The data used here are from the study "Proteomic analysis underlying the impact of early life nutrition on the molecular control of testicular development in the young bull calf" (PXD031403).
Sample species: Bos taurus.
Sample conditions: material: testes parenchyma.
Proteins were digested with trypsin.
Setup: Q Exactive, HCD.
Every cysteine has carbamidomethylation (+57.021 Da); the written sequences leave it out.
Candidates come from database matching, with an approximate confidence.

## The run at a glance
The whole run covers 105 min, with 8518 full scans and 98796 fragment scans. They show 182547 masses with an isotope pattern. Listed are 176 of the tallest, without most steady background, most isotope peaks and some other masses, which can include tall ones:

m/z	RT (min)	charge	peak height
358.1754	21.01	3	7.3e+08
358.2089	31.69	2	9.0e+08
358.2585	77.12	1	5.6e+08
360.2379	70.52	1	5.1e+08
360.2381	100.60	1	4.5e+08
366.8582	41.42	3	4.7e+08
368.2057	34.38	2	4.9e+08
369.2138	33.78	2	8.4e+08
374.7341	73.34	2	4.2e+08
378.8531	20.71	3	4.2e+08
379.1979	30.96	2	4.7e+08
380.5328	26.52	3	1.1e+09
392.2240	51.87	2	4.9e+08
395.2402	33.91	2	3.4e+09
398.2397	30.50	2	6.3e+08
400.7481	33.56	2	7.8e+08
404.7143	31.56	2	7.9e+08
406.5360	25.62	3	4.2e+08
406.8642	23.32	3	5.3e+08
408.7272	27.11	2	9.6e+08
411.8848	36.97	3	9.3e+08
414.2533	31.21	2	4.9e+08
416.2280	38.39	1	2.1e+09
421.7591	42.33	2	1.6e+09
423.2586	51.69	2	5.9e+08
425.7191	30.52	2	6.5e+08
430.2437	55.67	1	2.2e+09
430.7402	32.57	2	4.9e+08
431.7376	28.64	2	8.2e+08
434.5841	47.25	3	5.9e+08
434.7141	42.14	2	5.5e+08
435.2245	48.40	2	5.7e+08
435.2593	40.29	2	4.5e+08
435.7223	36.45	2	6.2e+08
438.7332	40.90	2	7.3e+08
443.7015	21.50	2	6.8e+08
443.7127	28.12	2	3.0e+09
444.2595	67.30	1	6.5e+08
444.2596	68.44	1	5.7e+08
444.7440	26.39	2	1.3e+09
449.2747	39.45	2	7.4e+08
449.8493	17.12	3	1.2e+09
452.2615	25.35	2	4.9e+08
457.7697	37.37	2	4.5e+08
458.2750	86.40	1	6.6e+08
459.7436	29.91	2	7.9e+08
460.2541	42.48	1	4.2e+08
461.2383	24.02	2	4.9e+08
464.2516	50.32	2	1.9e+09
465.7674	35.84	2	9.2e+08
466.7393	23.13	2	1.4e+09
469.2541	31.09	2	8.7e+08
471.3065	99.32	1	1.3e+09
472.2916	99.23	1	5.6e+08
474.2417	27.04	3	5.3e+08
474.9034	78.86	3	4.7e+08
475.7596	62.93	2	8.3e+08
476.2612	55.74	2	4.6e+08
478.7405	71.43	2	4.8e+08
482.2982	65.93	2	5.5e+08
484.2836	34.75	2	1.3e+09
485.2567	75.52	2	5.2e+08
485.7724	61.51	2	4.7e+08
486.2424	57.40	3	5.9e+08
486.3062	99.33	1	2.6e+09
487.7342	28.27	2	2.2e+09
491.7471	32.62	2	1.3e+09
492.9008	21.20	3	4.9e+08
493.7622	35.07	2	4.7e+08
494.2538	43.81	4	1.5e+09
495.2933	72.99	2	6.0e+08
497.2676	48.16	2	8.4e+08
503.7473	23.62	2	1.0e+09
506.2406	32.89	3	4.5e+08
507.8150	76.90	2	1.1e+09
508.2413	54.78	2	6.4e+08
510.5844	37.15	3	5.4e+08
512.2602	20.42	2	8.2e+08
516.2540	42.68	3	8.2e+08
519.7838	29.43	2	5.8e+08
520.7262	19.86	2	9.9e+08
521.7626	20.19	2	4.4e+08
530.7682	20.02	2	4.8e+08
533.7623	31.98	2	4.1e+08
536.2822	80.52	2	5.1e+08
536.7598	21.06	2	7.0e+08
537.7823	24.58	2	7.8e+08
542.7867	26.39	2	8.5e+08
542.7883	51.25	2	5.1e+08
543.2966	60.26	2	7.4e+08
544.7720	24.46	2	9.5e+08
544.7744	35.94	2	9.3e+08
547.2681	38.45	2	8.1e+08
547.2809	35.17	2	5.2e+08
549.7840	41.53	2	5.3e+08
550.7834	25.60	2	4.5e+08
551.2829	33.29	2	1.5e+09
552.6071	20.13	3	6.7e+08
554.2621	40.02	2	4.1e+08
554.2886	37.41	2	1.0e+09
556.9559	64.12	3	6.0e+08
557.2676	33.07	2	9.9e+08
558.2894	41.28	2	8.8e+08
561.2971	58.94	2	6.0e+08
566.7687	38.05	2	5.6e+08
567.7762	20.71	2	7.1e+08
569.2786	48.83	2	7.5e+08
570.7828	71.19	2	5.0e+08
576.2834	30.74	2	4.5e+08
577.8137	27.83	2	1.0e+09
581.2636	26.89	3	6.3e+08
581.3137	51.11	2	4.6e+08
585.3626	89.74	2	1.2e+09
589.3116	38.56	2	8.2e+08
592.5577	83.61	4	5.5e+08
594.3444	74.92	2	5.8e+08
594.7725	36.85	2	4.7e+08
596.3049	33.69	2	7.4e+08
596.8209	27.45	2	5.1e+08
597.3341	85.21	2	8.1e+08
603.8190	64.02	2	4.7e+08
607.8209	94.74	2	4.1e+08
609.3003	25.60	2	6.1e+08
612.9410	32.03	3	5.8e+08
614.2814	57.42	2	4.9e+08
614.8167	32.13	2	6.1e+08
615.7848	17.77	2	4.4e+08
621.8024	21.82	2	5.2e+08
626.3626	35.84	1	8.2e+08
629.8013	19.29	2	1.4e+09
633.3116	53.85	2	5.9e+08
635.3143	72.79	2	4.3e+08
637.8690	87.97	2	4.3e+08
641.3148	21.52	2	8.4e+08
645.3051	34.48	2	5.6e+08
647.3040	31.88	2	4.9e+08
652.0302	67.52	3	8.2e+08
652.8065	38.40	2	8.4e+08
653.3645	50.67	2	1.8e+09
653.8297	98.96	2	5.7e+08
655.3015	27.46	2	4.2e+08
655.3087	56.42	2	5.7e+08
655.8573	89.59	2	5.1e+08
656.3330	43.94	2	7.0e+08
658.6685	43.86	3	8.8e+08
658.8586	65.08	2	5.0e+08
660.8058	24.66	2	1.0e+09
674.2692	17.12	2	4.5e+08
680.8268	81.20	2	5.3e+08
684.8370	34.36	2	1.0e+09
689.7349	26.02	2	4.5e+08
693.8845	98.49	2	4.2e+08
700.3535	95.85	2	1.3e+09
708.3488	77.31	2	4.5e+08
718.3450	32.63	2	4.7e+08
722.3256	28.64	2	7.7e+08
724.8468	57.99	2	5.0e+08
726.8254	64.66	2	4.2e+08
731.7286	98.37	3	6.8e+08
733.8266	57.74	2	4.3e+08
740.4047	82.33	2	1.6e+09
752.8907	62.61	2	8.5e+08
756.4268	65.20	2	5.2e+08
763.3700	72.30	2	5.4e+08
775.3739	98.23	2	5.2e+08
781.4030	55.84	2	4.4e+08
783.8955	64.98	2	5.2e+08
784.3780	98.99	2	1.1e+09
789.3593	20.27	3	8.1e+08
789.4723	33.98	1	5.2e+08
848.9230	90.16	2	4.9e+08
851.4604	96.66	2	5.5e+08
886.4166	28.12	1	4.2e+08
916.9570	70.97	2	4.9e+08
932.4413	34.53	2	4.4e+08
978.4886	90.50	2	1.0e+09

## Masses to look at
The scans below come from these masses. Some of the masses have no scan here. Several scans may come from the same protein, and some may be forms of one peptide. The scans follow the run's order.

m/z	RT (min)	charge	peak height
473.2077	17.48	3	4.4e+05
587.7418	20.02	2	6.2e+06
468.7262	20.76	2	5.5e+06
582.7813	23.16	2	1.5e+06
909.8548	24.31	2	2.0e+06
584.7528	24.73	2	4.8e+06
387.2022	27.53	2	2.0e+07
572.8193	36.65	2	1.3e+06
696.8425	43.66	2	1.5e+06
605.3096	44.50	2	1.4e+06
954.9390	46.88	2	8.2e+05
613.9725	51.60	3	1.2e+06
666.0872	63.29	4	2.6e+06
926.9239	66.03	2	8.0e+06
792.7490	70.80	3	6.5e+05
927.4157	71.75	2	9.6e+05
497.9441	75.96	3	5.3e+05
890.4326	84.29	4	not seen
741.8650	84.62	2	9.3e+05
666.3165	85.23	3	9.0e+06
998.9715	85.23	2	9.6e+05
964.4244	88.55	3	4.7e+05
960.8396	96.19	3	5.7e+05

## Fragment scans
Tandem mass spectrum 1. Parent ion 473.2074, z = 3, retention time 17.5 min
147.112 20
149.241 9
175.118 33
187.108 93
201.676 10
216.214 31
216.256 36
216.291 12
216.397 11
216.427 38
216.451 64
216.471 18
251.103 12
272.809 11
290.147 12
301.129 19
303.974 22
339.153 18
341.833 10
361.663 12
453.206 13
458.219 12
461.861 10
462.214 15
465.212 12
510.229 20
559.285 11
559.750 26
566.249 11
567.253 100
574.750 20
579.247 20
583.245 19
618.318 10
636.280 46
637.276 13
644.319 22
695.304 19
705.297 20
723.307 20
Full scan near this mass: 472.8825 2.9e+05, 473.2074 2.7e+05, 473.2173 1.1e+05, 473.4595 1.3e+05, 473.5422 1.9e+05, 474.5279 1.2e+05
Top candidate: SRDYGGSQGGYDR, 0.99
Ion assignments: 175.12 is y(1) +R; 290.15 is y(2) +D; 453.21 is y(3) +Y; 510.23 is y(4) +G; 567.25 is y(5) +G; 695.30 is y(6) +Q; 579.25 is b(5); 636.28 is b(6) +G; 723.31 is b(7) +S; 339.15 is y(6)-H2O²⁺; 705.30 is b(7)-H2O

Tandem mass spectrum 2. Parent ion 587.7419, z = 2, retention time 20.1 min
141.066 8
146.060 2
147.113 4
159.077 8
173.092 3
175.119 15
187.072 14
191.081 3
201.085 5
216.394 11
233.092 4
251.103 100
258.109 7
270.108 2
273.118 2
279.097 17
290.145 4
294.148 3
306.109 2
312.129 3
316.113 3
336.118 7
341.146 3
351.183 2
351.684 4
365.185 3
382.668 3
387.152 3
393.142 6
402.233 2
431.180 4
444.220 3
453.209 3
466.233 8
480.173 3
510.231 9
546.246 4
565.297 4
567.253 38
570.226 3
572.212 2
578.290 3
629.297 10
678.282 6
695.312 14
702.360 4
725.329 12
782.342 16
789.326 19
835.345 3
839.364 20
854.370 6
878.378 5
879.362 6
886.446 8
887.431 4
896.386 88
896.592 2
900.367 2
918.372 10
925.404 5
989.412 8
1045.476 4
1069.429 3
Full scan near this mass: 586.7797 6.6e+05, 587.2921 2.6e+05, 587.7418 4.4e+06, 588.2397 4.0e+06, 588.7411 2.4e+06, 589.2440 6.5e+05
Relative to scan 1, the neutral mass is about 243.13 Da lighter. Shared peaks include scan 1's y(1), y(2), y(3), y(4), y(5) and y(6). Moved by the same mass: scan 1's b(5) to 336.12 (b(3) here), b(6) to 393.14 (b(4) here), b(7) to 480.17 (b(5) here).
Top candidate: DYGGSQGGYDR, 0.99
Ion assignments: 175.12 is y(1) +R; 290.15 is y(2) +D; 453.21 is y(3) +Y; 510.23 is y(4) +G; 567.25 is y(5) +G; 695.31 is y(6) +Q; 782.34 is y(7) +S; 839.36 is y(8) +G; 896.39 is y(9) +G; 279.10 is b(2) +DY; 336.12 is b(3) +G; 393.14 is b(4) +G; 480.17 is b(5) +S; 273.12 is y(2)-NH3; 678.28 is y(6)-NH3; 382.67 is y(7)-H2O²⁺; 878.38 is y(9)-H2O; 879.36 is y(9)-NH3; 251.10 is a(2)

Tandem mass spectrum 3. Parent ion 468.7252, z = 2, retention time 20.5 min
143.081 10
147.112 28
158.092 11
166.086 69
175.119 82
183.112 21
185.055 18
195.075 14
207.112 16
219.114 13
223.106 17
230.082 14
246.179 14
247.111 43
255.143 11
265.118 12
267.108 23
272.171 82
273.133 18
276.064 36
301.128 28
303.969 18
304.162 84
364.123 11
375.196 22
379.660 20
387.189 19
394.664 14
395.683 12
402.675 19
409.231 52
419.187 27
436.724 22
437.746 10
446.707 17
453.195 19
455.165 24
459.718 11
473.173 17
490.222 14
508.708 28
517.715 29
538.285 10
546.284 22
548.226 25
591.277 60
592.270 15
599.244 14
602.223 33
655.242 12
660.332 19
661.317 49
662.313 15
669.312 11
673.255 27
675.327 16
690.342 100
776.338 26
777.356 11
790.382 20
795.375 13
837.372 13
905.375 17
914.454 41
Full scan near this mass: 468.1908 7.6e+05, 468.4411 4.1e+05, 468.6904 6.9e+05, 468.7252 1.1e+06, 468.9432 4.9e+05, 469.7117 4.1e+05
Top candidate: VM[Oxidation]VTDAER, 0.99
Ion assignments: 175.12 is y(1) +R; 304.16 is y(2) +E; 375.20 is y(3) +A; 490.22 is y(4) +D; 591.28 is y(5) +T; 690.34 is y(6) +V; 837.37 is y(7) +M[Oxidation]; 419.19 is y(7)²⁺; 247.11 is b(2) +VM[Oxidation]; 158.09 is y(1)-NH3; 183.11 is b(2)-CH4SO; 219.11 is a(2); 436.72 is prec-CH4SO²⁺; 459.72 is prec-H2O²⁺; 387.19 is int. VTDA

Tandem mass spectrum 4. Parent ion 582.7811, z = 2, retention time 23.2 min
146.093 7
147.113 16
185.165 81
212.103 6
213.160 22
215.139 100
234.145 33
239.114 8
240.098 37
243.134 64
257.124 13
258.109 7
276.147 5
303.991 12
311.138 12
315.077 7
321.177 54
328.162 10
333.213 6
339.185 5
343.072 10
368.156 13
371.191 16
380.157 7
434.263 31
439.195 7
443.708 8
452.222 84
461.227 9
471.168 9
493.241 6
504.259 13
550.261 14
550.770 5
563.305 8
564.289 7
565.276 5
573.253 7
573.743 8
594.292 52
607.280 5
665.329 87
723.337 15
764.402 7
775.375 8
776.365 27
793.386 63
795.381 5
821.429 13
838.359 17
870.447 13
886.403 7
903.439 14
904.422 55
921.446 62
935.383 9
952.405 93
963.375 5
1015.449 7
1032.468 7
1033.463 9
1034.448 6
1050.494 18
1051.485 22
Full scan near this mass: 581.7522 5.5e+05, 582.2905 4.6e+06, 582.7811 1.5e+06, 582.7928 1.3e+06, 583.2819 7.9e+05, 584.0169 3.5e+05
Top candidate: LVNDCTEVSK, 0.99
Ion assignments: 147.11 is y(1) +K; 234.15 is y(2) +S; 333.21 is y(3) +V; 563.31 is y(5) +TE; 723.34 is y(6) +C; 838.36 is y(7) +D; 952.41 is y(8) +N; 1051.49 is y(9) +V; 213.16 is b(2) +LV; 935.38 is y(8)-NH3; 1033.46 is y(9)-H2O; 1034.45 is y(9)-NH3; 185.17 is a(2)

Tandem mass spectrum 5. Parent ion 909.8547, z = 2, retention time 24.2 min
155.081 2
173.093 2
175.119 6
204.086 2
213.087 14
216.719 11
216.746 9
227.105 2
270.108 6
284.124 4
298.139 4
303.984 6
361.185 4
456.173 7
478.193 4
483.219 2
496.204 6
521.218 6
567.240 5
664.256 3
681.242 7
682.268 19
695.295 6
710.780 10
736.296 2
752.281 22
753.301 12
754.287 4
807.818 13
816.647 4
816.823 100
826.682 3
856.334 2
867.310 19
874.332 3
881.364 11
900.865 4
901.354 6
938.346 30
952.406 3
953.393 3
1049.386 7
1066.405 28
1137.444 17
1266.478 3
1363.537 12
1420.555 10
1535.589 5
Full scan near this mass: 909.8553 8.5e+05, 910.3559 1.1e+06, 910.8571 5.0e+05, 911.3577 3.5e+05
Top candidate: ADPDGPEAQADACCGER, 0.99
Ion assignments: 175.12 is y(1) +R; 361.19 is y(3) +GE; 521.22 is y(4) +C; 681.24 is y(5) +C; 752.28 is y(6) +A; 867.31 is y(7) +D; 938.35 is y(8) +A; 1066.41 is y(9) +Q; 1137.44 is y(10) +A; 1266.48 is y(11) +E; 1363.54 is y(12) +P; 1420.56 is y(13) +G; 710.78 is y(13)²⁺; 1535.59 is y(14) +D; 816.82 is y(15)²⁺ +P; 874.33 is y(16)²⁺ +D; 284.12 is b(3) +ADP; 456.17 is b(5) +DG; 682.27 is b(7) +PE; 753.30 is b(8) +A; 881.36 is b(9) +Q; 952.41 is b(10) +A; 1049.39 is y(9)-NH3; 807.82 is y(15)-H2O²⁺; 664.26 is b(7)-H2O; 901.35 is prec-NH3²⁺; 155.08 is int. GP; 213.09 is int. DP; 270.11 is int. PDG; 298.14 is int. PEA; 496.20 is int. PDGPE; 567.24 is int. PDGPEA

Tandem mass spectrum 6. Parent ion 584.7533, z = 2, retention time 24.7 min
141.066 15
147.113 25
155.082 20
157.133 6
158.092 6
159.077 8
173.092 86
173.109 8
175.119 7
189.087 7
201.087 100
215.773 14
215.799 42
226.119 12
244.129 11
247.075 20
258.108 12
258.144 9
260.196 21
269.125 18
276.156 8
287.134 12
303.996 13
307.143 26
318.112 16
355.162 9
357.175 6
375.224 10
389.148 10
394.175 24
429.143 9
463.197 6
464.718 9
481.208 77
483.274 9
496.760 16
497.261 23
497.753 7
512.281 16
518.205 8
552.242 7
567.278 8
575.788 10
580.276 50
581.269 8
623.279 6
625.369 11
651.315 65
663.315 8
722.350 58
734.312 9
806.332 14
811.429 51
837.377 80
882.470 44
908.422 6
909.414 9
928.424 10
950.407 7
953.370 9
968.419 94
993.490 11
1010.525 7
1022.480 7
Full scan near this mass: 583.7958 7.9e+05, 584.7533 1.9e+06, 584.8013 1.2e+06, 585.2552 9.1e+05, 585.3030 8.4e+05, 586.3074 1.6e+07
Top candidate: AEMDAAVSSCK, 0.99
Ion assignments: 147.11 is y(1) +K; 307.14 is y(2) +C; 394.18 is y(3) +S; 481.21 is y(4) +S; 580.28 is y(5) +V; 651.32 is y(6) +A; 722.35 is y(7) +A; 837.38 is y(8) +D; 968.42 is y(9) +M; 201.09 is b(2) +AE; 463.20 is y(4)-H2O; 950.41 is y(9)-H2O; 429.14 is b(4)-H2O; 173.09 is a(2); 247.08 is int. MD; 258.11 is int. DAA; 258.14 is int. AVS; 318.11 is int. MDA; 357.18 is int. DAAV; 389.15 is int. MDAA

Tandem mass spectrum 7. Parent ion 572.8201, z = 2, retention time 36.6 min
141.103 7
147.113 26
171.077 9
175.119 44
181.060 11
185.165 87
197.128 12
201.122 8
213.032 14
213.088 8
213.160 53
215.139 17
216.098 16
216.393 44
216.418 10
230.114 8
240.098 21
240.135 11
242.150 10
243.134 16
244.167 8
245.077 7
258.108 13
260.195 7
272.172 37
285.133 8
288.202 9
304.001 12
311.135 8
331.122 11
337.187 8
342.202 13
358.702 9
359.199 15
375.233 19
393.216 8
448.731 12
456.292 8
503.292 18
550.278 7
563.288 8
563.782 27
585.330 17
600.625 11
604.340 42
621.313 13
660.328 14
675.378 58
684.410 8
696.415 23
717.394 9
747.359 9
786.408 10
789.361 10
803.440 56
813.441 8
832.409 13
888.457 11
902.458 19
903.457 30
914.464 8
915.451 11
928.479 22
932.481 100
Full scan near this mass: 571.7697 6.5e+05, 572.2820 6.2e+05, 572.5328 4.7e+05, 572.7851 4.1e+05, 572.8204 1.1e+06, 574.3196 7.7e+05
Top candidate: VLEQATQSLR, 0.99
Ion assignments: 175.12 is y(1) +R; 288.20 is y(2) +L; 375.23 is y(3) +S; 503.29 is y(4) +Q; 604.34 is y(5) +T; 675.38 is y(6) +A; 803.44 is y(7) +Q; 932.48 is y(8) +E; 213.16 is b(2) +VL; 342.20 is b(3) +E; 786.41 is y(7)-NH3; 393.22 is y(7)-H2O²⁺; 914.46 is y(8)-H2O; 915.45 is y(8)-NH3; 185.17 is a(2); 201.12 is int. SL; 215.14 is int. LE-CO; 216.10 is int. QS; 230.11 is int. TQ; 240.10 is int. EQ-H2O; 243.13 is int. LE; 258.11 is int. EQ

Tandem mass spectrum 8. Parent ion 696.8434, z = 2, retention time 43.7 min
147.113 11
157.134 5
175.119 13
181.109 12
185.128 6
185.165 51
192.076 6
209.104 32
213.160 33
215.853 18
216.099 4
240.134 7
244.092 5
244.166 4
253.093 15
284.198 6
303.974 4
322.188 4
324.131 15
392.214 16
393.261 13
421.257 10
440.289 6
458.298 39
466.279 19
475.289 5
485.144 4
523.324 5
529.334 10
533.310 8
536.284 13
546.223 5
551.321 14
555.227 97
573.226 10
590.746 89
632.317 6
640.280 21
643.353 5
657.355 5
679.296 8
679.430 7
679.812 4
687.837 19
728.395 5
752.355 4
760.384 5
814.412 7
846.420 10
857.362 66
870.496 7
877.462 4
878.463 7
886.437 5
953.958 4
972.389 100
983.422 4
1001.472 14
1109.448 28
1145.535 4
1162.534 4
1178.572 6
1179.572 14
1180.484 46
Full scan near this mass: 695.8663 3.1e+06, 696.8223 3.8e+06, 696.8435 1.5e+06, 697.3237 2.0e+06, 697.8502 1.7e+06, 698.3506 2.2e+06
Top candidate: unknown

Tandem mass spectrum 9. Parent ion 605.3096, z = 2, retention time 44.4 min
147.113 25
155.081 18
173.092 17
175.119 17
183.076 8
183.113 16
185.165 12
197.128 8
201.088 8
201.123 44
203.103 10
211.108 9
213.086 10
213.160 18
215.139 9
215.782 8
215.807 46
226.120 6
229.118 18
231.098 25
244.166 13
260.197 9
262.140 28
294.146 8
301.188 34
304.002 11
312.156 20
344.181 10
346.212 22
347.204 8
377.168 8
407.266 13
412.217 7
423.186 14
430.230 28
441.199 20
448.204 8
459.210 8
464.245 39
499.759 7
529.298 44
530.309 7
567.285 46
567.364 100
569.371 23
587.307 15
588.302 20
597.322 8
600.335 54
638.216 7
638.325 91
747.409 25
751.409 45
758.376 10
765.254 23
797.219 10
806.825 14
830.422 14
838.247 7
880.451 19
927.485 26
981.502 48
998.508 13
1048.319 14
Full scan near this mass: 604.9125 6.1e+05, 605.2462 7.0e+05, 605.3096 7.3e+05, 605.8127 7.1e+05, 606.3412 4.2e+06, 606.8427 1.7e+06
Top candidate: EVTELAGYTAR, 0.99
Ion assignments: 175.12 is y(1) +R; 347.20 is y(3) +TA; 567.29 is y(5) +GY; 638.33 is y(6) +A; 751.41 is y(7) +L; 880.45 is y(8) +E; 981.50 is y(9) +T; 229.12 is b(2) +EV; 459.21 is b(4) +TE; 211.11 is b(2)-H2O; 312.16 is b(3)-H2O; 441.20 is b(4)-H2O; 201.12 is a(2); 344.18 is int. TEL

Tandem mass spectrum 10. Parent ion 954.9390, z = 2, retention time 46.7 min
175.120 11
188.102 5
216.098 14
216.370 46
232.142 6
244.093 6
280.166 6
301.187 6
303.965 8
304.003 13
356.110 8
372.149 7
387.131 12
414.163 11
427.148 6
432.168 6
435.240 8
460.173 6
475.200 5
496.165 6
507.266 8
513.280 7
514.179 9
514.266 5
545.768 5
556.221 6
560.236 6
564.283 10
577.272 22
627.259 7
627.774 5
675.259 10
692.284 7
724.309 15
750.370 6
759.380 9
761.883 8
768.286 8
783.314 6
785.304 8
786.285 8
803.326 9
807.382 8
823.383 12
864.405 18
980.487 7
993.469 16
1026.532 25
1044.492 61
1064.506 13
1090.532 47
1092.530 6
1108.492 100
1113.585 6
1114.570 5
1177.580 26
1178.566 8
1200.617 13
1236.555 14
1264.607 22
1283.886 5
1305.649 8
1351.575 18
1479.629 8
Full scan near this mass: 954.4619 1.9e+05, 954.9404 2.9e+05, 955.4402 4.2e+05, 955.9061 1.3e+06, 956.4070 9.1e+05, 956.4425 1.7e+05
Top candidate: EEDASLSSPAVVM[Oxidation]PTM[Oxidation]GR, 0.55; EEDASLSSPAVVM[Oxidation]P[Oxidation]TMGR, 0.20; something else, 0.25
These differ only in where the modification sits.
Ion assignments (top candidate): 175.12 is y(1) +R; 232.14 is y(2) +G; 577.27 is y(5) +PTM[Oxidation]; 724.31 is y(6) +M[Oxidation]; 823.38 is y(7) +V; 993.47 is y(9) +AV; 1090.53 is y(10) +P; 545.77 is y(10)²⁺; 1177.58 is y(11) +S; 1264.61 is y(12) +S; 513.28 is y(5)-CH4SO; 759.38 is y(15)-H2O²⁺; 356.11 is b(3)-H2O; 427.15 is b(4)-H2O; 514.18 is b(5)-H2O; 627.26 is b(6)-H2O; 514.27 is int. PAVVM[Oxidation]

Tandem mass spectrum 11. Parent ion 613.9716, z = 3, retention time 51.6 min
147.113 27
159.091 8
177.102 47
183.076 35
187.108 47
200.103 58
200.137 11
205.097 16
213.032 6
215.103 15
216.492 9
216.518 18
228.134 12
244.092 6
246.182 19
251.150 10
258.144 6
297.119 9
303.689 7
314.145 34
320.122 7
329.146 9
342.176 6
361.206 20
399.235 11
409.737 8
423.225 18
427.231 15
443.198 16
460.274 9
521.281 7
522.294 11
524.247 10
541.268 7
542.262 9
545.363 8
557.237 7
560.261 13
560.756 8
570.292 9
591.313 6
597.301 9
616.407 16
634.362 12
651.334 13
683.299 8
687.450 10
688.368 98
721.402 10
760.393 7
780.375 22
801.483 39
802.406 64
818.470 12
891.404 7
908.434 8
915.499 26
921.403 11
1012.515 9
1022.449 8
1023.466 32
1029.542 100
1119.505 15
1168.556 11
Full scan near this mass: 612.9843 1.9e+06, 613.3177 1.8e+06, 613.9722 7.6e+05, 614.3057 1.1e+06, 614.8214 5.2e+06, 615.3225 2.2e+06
Top candidate: LHVGNISPTCTN[Deamidated]QELR, 0.35; LHVGNISPTCTNQ[Deamidated]ELR, 0.20; something else, 0.45
These differ only in where the modification sits.
Ion assignments (top candidate): 921.40 is y(7); 1022.45 is y(8) +T; 1119.51 is y(9) +P; 560.26 is y(9)²⁺; 251.15 is b(2) +LH; 521.28 is b(5) +VGN; 634.36 is b(6) +I; 721.40 is b(7) +S; 361.21 is b(7)²⁺; 409.74 is b(8)²⁺ +P; 399.24 is y(3)-H2O

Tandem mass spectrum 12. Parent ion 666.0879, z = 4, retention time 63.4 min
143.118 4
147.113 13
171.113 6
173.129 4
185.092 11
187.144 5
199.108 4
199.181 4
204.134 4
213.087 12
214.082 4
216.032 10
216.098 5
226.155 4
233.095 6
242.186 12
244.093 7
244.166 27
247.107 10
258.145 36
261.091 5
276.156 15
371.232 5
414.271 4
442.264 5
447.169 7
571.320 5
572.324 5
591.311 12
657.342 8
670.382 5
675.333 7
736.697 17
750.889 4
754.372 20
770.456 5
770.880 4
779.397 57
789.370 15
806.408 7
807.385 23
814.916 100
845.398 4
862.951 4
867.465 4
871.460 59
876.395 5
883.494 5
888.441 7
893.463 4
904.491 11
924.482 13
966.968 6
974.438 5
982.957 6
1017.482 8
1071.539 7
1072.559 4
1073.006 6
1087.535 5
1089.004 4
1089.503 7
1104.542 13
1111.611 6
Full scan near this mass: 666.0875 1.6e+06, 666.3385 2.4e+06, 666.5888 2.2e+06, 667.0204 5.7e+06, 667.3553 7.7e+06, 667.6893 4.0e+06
Top candidate: no confident match

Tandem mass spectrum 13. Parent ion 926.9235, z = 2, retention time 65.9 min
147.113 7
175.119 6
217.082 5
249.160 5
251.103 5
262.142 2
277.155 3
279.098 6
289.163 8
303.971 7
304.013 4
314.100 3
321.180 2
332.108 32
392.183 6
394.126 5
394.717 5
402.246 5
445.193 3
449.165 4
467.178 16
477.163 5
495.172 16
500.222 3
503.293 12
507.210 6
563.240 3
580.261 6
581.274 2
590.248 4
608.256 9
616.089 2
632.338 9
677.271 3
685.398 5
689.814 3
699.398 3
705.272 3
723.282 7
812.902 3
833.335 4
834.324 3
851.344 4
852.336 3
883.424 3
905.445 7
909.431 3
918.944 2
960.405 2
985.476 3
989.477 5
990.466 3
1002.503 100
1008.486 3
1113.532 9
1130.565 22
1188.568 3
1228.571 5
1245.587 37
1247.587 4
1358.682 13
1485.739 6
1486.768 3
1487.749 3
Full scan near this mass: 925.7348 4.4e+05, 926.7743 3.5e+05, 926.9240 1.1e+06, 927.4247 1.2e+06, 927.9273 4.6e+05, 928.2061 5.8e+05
Top candidate: TDDYLDQPCLETINR, 0.99
Ion assignments: 175.12 is y(1) +R; 289.16 is y(2) +N; 402.25 is y(3) +I; 503.29 is y(4) +T; 632.34 is y(5) +E; 905.45 is y(7) +CL; 1002.50 is y(8) +P; 1130.57 is y(9) +Q; 1245.59 is y(10) +D; 1358.68 is y(11) +L; 217.08 is b(2) +TD; 332.11 is b(3) +D; 495.17 is b(4) +Y; 608.26 is b(5) +L; 723.28 is b(6) +D; 851.34 is b(7) +Q; 985.48 is y(8)-NH3; 1113.53 is y(9)-NH3; 1228.57 is y(10)-NH3; 314.10 is b(3)-H2O; 477.16 is b(4)-H2O; 590.25 is b(5)-H2O; 705.27 is b(6)-H2O; 833.34 is b(7)-H2O; 467.18 is a(4); 580.26 is a(5); 249.16 is int. YL-CO; 251.10 is int. DY-CO; 277.16 is int. YL; 279.10 is int. DY; 392.18 is int. DYL; 394.13 is int. DDY; 507.21 is int. DDYL

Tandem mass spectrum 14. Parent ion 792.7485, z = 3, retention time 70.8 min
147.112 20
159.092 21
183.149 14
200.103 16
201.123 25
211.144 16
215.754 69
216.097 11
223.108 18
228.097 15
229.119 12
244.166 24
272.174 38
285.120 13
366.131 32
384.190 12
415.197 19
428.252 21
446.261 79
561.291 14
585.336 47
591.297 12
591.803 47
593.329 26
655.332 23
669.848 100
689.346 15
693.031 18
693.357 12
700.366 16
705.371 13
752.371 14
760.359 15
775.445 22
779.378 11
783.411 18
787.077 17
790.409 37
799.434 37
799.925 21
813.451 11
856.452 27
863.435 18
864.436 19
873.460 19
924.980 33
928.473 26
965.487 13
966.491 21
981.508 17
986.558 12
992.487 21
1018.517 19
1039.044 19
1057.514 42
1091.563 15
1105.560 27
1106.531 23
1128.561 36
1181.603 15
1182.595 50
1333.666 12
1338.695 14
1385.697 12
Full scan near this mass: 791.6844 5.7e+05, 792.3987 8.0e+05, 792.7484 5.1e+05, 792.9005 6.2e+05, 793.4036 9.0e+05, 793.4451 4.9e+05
Top candidate: WIDIHNPATNEVIGRVPESTK, 0.90
Ion assignments: 147.11 is y(1) +K; 561.29 is y(5); 986.56 is y(9); 799.43 is y(15)²⁺; 856.45 is y(16)²⁺ +N; 924.98 is y(17)²⁺ +H; 981.51 is y(18)²⁺ +I; 1039.04 is y(19)²⁺ +D; 415.20 is b(3) +WID; 779.38 is b(6) +IHN; 752.37 is b(13)²⁺; 272.17 is a(2); 787.08 is prec-NH3³⁺; 159.09 is immonium W

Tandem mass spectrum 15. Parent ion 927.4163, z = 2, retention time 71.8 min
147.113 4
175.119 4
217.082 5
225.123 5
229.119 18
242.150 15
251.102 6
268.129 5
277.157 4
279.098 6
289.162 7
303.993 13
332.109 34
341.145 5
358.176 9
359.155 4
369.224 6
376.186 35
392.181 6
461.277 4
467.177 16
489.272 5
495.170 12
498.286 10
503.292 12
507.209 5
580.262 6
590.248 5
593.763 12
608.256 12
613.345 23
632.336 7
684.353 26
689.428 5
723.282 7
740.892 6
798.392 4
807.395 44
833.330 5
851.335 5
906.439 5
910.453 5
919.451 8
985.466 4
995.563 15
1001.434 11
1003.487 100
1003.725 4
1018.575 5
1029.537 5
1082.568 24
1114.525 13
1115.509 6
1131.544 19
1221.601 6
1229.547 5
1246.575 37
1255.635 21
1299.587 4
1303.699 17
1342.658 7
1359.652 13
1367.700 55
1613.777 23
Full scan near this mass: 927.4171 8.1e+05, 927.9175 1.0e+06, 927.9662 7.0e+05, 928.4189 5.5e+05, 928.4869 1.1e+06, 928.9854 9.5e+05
Top candidate: no reliable match

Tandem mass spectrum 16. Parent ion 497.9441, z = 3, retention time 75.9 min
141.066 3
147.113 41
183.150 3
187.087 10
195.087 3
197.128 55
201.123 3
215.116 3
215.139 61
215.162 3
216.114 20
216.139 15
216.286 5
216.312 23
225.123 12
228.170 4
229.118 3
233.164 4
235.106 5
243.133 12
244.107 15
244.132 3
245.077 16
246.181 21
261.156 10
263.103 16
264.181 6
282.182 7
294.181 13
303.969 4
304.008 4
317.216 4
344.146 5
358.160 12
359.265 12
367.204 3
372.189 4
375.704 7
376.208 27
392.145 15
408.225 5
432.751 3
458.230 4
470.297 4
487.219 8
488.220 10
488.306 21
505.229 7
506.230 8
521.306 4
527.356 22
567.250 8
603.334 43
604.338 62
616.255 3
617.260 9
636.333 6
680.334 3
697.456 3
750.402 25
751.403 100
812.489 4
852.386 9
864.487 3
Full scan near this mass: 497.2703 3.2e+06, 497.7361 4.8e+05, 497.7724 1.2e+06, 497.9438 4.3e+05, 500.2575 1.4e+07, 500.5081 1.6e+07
Top candidate: GHSLGDLDGIPIAVK, 0.90
Ion assignments: 147.11 is y(1) +K; 246.18 is y(2) +V; 317.22 is y(3) +A; 527.36 is y(5) +PI; 264.18 is y(5)²⁺; 697.46 is y(7) +GI; 812.49 is y(8) +D; 195.09 is b(2) +GH; 567.25 is b(6); 680.33 is b(7) +L; 852.39 is b(9) +DG; 228.17 is y(2)-H2O
Probable second peptide in the scan: ELFDELVK, charge 2, m/z 496.77; its peaks: 243.13 is b(2); 359.27 is y(3); 488.31 is y(4); 505.23 is b(4); 603.33 is y(5); 750.40 is y(6)

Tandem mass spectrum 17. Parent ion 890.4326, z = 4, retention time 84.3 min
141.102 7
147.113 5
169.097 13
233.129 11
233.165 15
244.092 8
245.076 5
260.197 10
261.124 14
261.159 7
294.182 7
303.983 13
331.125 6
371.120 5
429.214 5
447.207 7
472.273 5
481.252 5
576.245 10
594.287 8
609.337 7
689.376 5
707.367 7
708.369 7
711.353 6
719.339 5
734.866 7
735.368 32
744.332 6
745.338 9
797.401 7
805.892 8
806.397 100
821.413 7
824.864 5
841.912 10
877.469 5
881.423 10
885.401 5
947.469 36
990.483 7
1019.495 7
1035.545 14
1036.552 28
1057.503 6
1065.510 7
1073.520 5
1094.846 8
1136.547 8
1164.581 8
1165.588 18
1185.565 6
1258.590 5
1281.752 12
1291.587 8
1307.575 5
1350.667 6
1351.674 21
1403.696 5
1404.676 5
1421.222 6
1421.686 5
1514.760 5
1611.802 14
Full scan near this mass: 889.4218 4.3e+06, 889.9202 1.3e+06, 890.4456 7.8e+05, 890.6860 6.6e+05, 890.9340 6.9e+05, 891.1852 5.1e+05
Top candidate: LFQDSGAPDGTLNIIHGQHEAVNFICDHPDIK, 0.90
Ion assignments: 147.11 is y(1) +K; 260.20 is y(2) +I; 472.27 is y(4) +PD; 609.34 is y(5) +H; 1258.59 is y(10); 1065.51 is y(18)²⁺; 947.47 is y(25)³⁺; 1057.50 is y(29)³⁺; 261.16 is b(2) +LF; 719.34 is b(7); 233.17 is a(2)

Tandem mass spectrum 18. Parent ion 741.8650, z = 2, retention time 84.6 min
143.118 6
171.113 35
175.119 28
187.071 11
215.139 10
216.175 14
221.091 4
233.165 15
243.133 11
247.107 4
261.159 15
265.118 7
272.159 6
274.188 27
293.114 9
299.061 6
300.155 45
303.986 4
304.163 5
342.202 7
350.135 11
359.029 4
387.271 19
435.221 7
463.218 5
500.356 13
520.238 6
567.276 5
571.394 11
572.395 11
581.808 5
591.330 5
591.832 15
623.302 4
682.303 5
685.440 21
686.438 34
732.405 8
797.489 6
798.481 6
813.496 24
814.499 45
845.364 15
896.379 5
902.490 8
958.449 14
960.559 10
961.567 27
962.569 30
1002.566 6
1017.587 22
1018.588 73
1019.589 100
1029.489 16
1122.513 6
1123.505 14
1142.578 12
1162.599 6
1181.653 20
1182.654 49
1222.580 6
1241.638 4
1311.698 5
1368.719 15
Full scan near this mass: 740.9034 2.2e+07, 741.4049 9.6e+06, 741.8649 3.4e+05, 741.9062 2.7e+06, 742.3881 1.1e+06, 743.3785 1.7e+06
Top candidate: LFVGGLNFN[Deamidated]TDER, 0.45; LFVGGLN[Deamidated]FNTDER, 0.40; something else, 0.15
These differ only in where the modification sits.
Ion assignments (top candidate): 175.12 is y(1) +R; 304.16 is y(2) +E; 520.24 is y(4) +TD; 896.38 is y(7) +NFN[Deamidated]; 1123.51 is y(10) +GGL; 1222.58 is y(11) +V; 261.16 is b(2) +LF; 233.17 is a(2)

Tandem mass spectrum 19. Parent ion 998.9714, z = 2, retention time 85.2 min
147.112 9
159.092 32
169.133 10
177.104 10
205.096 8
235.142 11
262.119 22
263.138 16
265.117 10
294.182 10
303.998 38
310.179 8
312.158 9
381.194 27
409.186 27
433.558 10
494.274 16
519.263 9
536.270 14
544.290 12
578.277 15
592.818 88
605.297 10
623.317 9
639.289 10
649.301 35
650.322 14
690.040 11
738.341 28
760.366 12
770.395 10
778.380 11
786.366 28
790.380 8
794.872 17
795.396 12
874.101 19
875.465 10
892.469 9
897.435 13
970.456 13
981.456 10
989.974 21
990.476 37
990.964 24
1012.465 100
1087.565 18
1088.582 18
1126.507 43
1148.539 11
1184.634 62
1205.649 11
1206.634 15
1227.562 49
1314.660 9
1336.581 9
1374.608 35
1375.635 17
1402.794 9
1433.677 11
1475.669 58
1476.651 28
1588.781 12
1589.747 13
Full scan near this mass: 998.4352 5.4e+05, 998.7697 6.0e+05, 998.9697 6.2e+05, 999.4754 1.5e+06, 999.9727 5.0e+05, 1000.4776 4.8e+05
Top candidate: GFGFITFTNPEHASNAMR, 0.99
Ion assignments: 578.28 is y(5); 649.30 is y(6) +A; 786.37 is y(7) +H; 1012.47 is y(9) +PE; 1126.51 is y(10) +N; 1227.56 is y(11) +T; 1374.61 is y(12) +F; 1475.67 is y(13) +T; 738.34 is y(13)²⁺; 1588.78 is y(14) +I; 794.87 is y(14)²⁺; 970.46 is y(17)²⁺ +FGF; 205.10 is b(2) +GF; 262.12 is b(3) +G; 409.19 is b(4) +F; 623.32 is b(6) +IT; 770.40 is b(7) +F; 605.30 is b(6)-H2O; 177.10 is a(2); 381.19 is a(4); 989.97 is prec-H2O²⁺; 990.48 is prec-NH3²⁺

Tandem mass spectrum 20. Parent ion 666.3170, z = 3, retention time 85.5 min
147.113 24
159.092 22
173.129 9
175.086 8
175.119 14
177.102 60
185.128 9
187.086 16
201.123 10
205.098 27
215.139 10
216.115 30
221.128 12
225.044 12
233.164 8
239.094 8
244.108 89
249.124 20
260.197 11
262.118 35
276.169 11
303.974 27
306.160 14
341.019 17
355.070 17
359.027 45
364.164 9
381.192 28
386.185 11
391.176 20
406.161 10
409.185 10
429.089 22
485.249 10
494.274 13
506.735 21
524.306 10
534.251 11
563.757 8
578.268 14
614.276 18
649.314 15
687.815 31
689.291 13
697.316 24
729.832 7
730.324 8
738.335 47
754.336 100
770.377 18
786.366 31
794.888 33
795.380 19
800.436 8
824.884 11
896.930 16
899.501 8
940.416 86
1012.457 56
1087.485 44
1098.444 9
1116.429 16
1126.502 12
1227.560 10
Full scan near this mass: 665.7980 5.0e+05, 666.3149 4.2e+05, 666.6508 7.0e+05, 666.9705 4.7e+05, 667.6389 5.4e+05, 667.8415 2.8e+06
Same neutral mass as scan 19, at another charge and at about the same time. Shared peaks include that scan's y(5), y(6), y(7), y(9), y(10), y(11), y(13)²⁺ and y(14)²⁺.
Top candidate: GFGFITFTNPEHASNAMR, 0.99
Ion assignments: 175.12 is y(1) +R; 306.16 is y(2) +M; 578.27 is y(5) +SNA; 649.31 is y(6) +A; 786.37 is y(7) +H; 1012.46 is y(9) +PE; 506.74 is y(9)²⁺; 1126.50 is y(10) +N; 563.76 is y(10)²⁺; 1227.56 is y(11) +T; 614.28 is y(11)²⁺; 687.82 is y(12)²⁺ +F; 738.34 is y(13)²⁺ +T; 794.89 is y(14)²⁺ +I; 896.93 is y(16)²⁺ +GF; 205.10 is b(2) +GF; 262.12 is b(3) +G; 409.19 is b(4) +F; 770.38 is b(7) +ITF; 729.83 is y(13)-NH3²⁺; 187.09 is b(2)-H2O; 244.11 is b(3)-H2O; 391.18 is b(4)-H2O; 177.10 is a(2); 381.19 is a(4); 215.14 is int. IT; 221.13 is int. TF-CO; 249.12 is int. TF; 364.16 is int. PEH

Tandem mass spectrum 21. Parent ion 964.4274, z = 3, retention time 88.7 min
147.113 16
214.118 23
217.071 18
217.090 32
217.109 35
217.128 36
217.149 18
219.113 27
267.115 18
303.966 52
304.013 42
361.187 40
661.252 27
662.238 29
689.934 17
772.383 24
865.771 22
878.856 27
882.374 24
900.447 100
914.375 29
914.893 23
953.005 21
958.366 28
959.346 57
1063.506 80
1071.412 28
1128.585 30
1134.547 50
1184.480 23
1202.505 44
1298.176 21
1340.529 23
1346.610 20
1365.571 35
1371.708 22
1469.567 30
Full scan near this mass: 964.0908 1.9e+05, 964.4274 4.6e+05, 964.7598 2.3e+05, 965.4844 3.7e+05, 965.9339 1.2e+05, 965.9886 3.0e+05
Top candidate: TPYTM[Oxidation]GYGDSLYYNNAYGALDAYYK picked at isotope +1, 0.70; TP[Oxidation]YTMGYGDSLYYNNAYGALDAYYK picked at isotope +1, 0.20
These differ only in where the modification sits.
Ion assignments (top candidate): 147.11 is y(1) +K; 772.38 is y(6); 900.45 is y(8) +GA; 1063.51 is y(9) +Y; 1134.55 is y(10) +A; 1202.51 is b(11); 1365.57 is b(12) +Y; 1071.41 is b(10)-H2O

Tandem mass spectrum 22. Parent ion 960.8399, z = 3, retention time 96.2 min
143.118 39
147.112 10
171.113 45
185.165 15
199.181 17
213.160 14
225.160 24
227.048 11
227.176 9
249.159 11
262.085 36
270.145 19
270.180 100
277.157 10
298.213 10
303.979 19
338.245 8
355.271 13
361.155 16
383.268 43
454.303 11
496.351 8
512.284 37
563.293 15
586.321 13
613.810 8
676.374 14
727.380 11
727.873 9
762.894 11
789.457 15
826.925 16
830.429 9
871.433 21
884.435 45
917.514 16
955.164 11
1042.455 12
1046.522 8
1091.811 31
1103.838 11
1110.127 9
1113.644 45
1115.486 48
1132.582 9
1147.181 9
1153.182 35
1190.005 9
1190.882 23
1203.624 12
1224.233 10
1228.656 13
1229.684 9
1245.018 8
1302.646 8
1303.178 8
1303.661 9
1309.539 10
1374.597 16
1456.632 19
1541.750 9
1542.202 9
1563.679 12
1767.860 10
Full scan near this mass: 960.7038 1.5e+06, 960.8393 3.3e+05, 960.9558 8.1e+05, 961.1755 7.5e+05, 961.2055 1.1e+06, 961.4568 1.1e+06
Top candidate: LYVELHRGEELGGAQDPVQLLSGFPR, 0.90
Ion assignments: 563.29 is y(5); 676.37 is y(6) +L; 789.46 is y(7) +L; 917.51 is y(8) +Q; 1113.64 is y(10) +PV; 1228.66 is y(11) +D; 277.16 is b(2) +LY; 613.81 is b(10)²⁺; 727.38 is b(13)²⁺ +LGG; 762.89 is b(14)²⁺ +A; 826.93 is b(15)²⁺ +Q; 1767.86 is b(16) +D; 884.44 is b(16)²⁺; 1046.52 is b(19)²⁺ +PVQ; 249.16 is a(2); 955.16 is prec-NH3³⁺; 454.30 is int. VQLL

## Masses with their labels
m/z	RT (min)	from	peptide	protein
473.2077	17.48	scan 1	SRDYGGSQGGYDR	RBM3
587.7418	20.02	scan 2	DYGGSQGGYDR	RBM3
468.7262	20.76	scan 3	VM[Oxidation]VTDAER	GTF2I
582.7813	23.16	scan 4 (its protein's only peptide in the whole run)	LVNDCTEVSK	CD40 (rests on one peptide)
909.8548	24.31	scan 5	ADPDGPEAQADACCGER	NHP2
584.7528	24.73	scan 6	AEMDAAVSSCK	ALDH6A1
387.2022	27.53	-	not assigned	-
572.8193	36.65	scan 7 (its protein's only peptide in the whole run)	VLEQATQSLR	DYM (rests on one peptide)
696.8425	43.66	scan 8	not assigned	-
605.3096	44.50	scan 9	EVTELAGYTAR	ABCD1
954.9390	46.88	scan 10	EEDASLSSPAVVM[Oxidation]PTM[Oxidation]GR (uncertain)	ALDH6A1, if the peptide is right
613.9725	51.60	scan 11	LHVGNISPTCTN[Deamidated]QELR (only a guess)	a variant or close relative of RBM4, if the peptide is right
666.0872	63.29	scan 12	not assigned	-
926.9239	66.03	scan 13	TDDYLDQPCLETINR	GDI1
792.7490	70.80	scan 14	WIDIHNPATNEVIGRVPESTK	ALDH6A1
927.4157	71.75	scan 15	not assigned	-
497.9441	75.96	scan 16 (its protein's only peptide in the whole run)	GHSLGDLDGIPIAVK	QRSL1 (rests on one peptide)
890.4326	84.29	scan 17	LFQDSGAPDGTLNIIHGQHEAVNFICDHPDIK	ALDH6A1
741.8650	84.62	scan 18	LFVGGLNFN[Deamidated]TDER (only a guess)	RBM3, if the peptide is right
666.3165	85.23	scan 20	GFGFITFTNPEHASNAMR	RBM3
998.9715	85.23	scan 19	GFGFITFTNPEHASNAMR	RBM3
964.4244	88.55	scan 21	TPYTM[Oxidation]GYGDSLYYNNAYGALDAYYK picked at isotope +1 (site uncertain)	RBM4
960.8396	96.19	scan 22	LYVELHRGEELGGAQDPVQLLSGFPR	UBXN1

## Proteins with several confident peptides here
- Scans 1, 2, 19 and 20: 3 peptides of RNA binding motif protein 3 (RBM3, F6RBQ9). These scans cover residues 48-65 and 135-147 of its 159 residues. Scan 18 may belong here too.
- Scans 6, 14 and 17: 3 peptides of Methylmalonate-semialdehyde/malonate-semialdehyde dehydrogenase [acylating], mitochondrial (ALDH6A1, Q07536). These scans cover residues 58-89 and 226-257 of its 537 residues. Scan 10 may belong here too.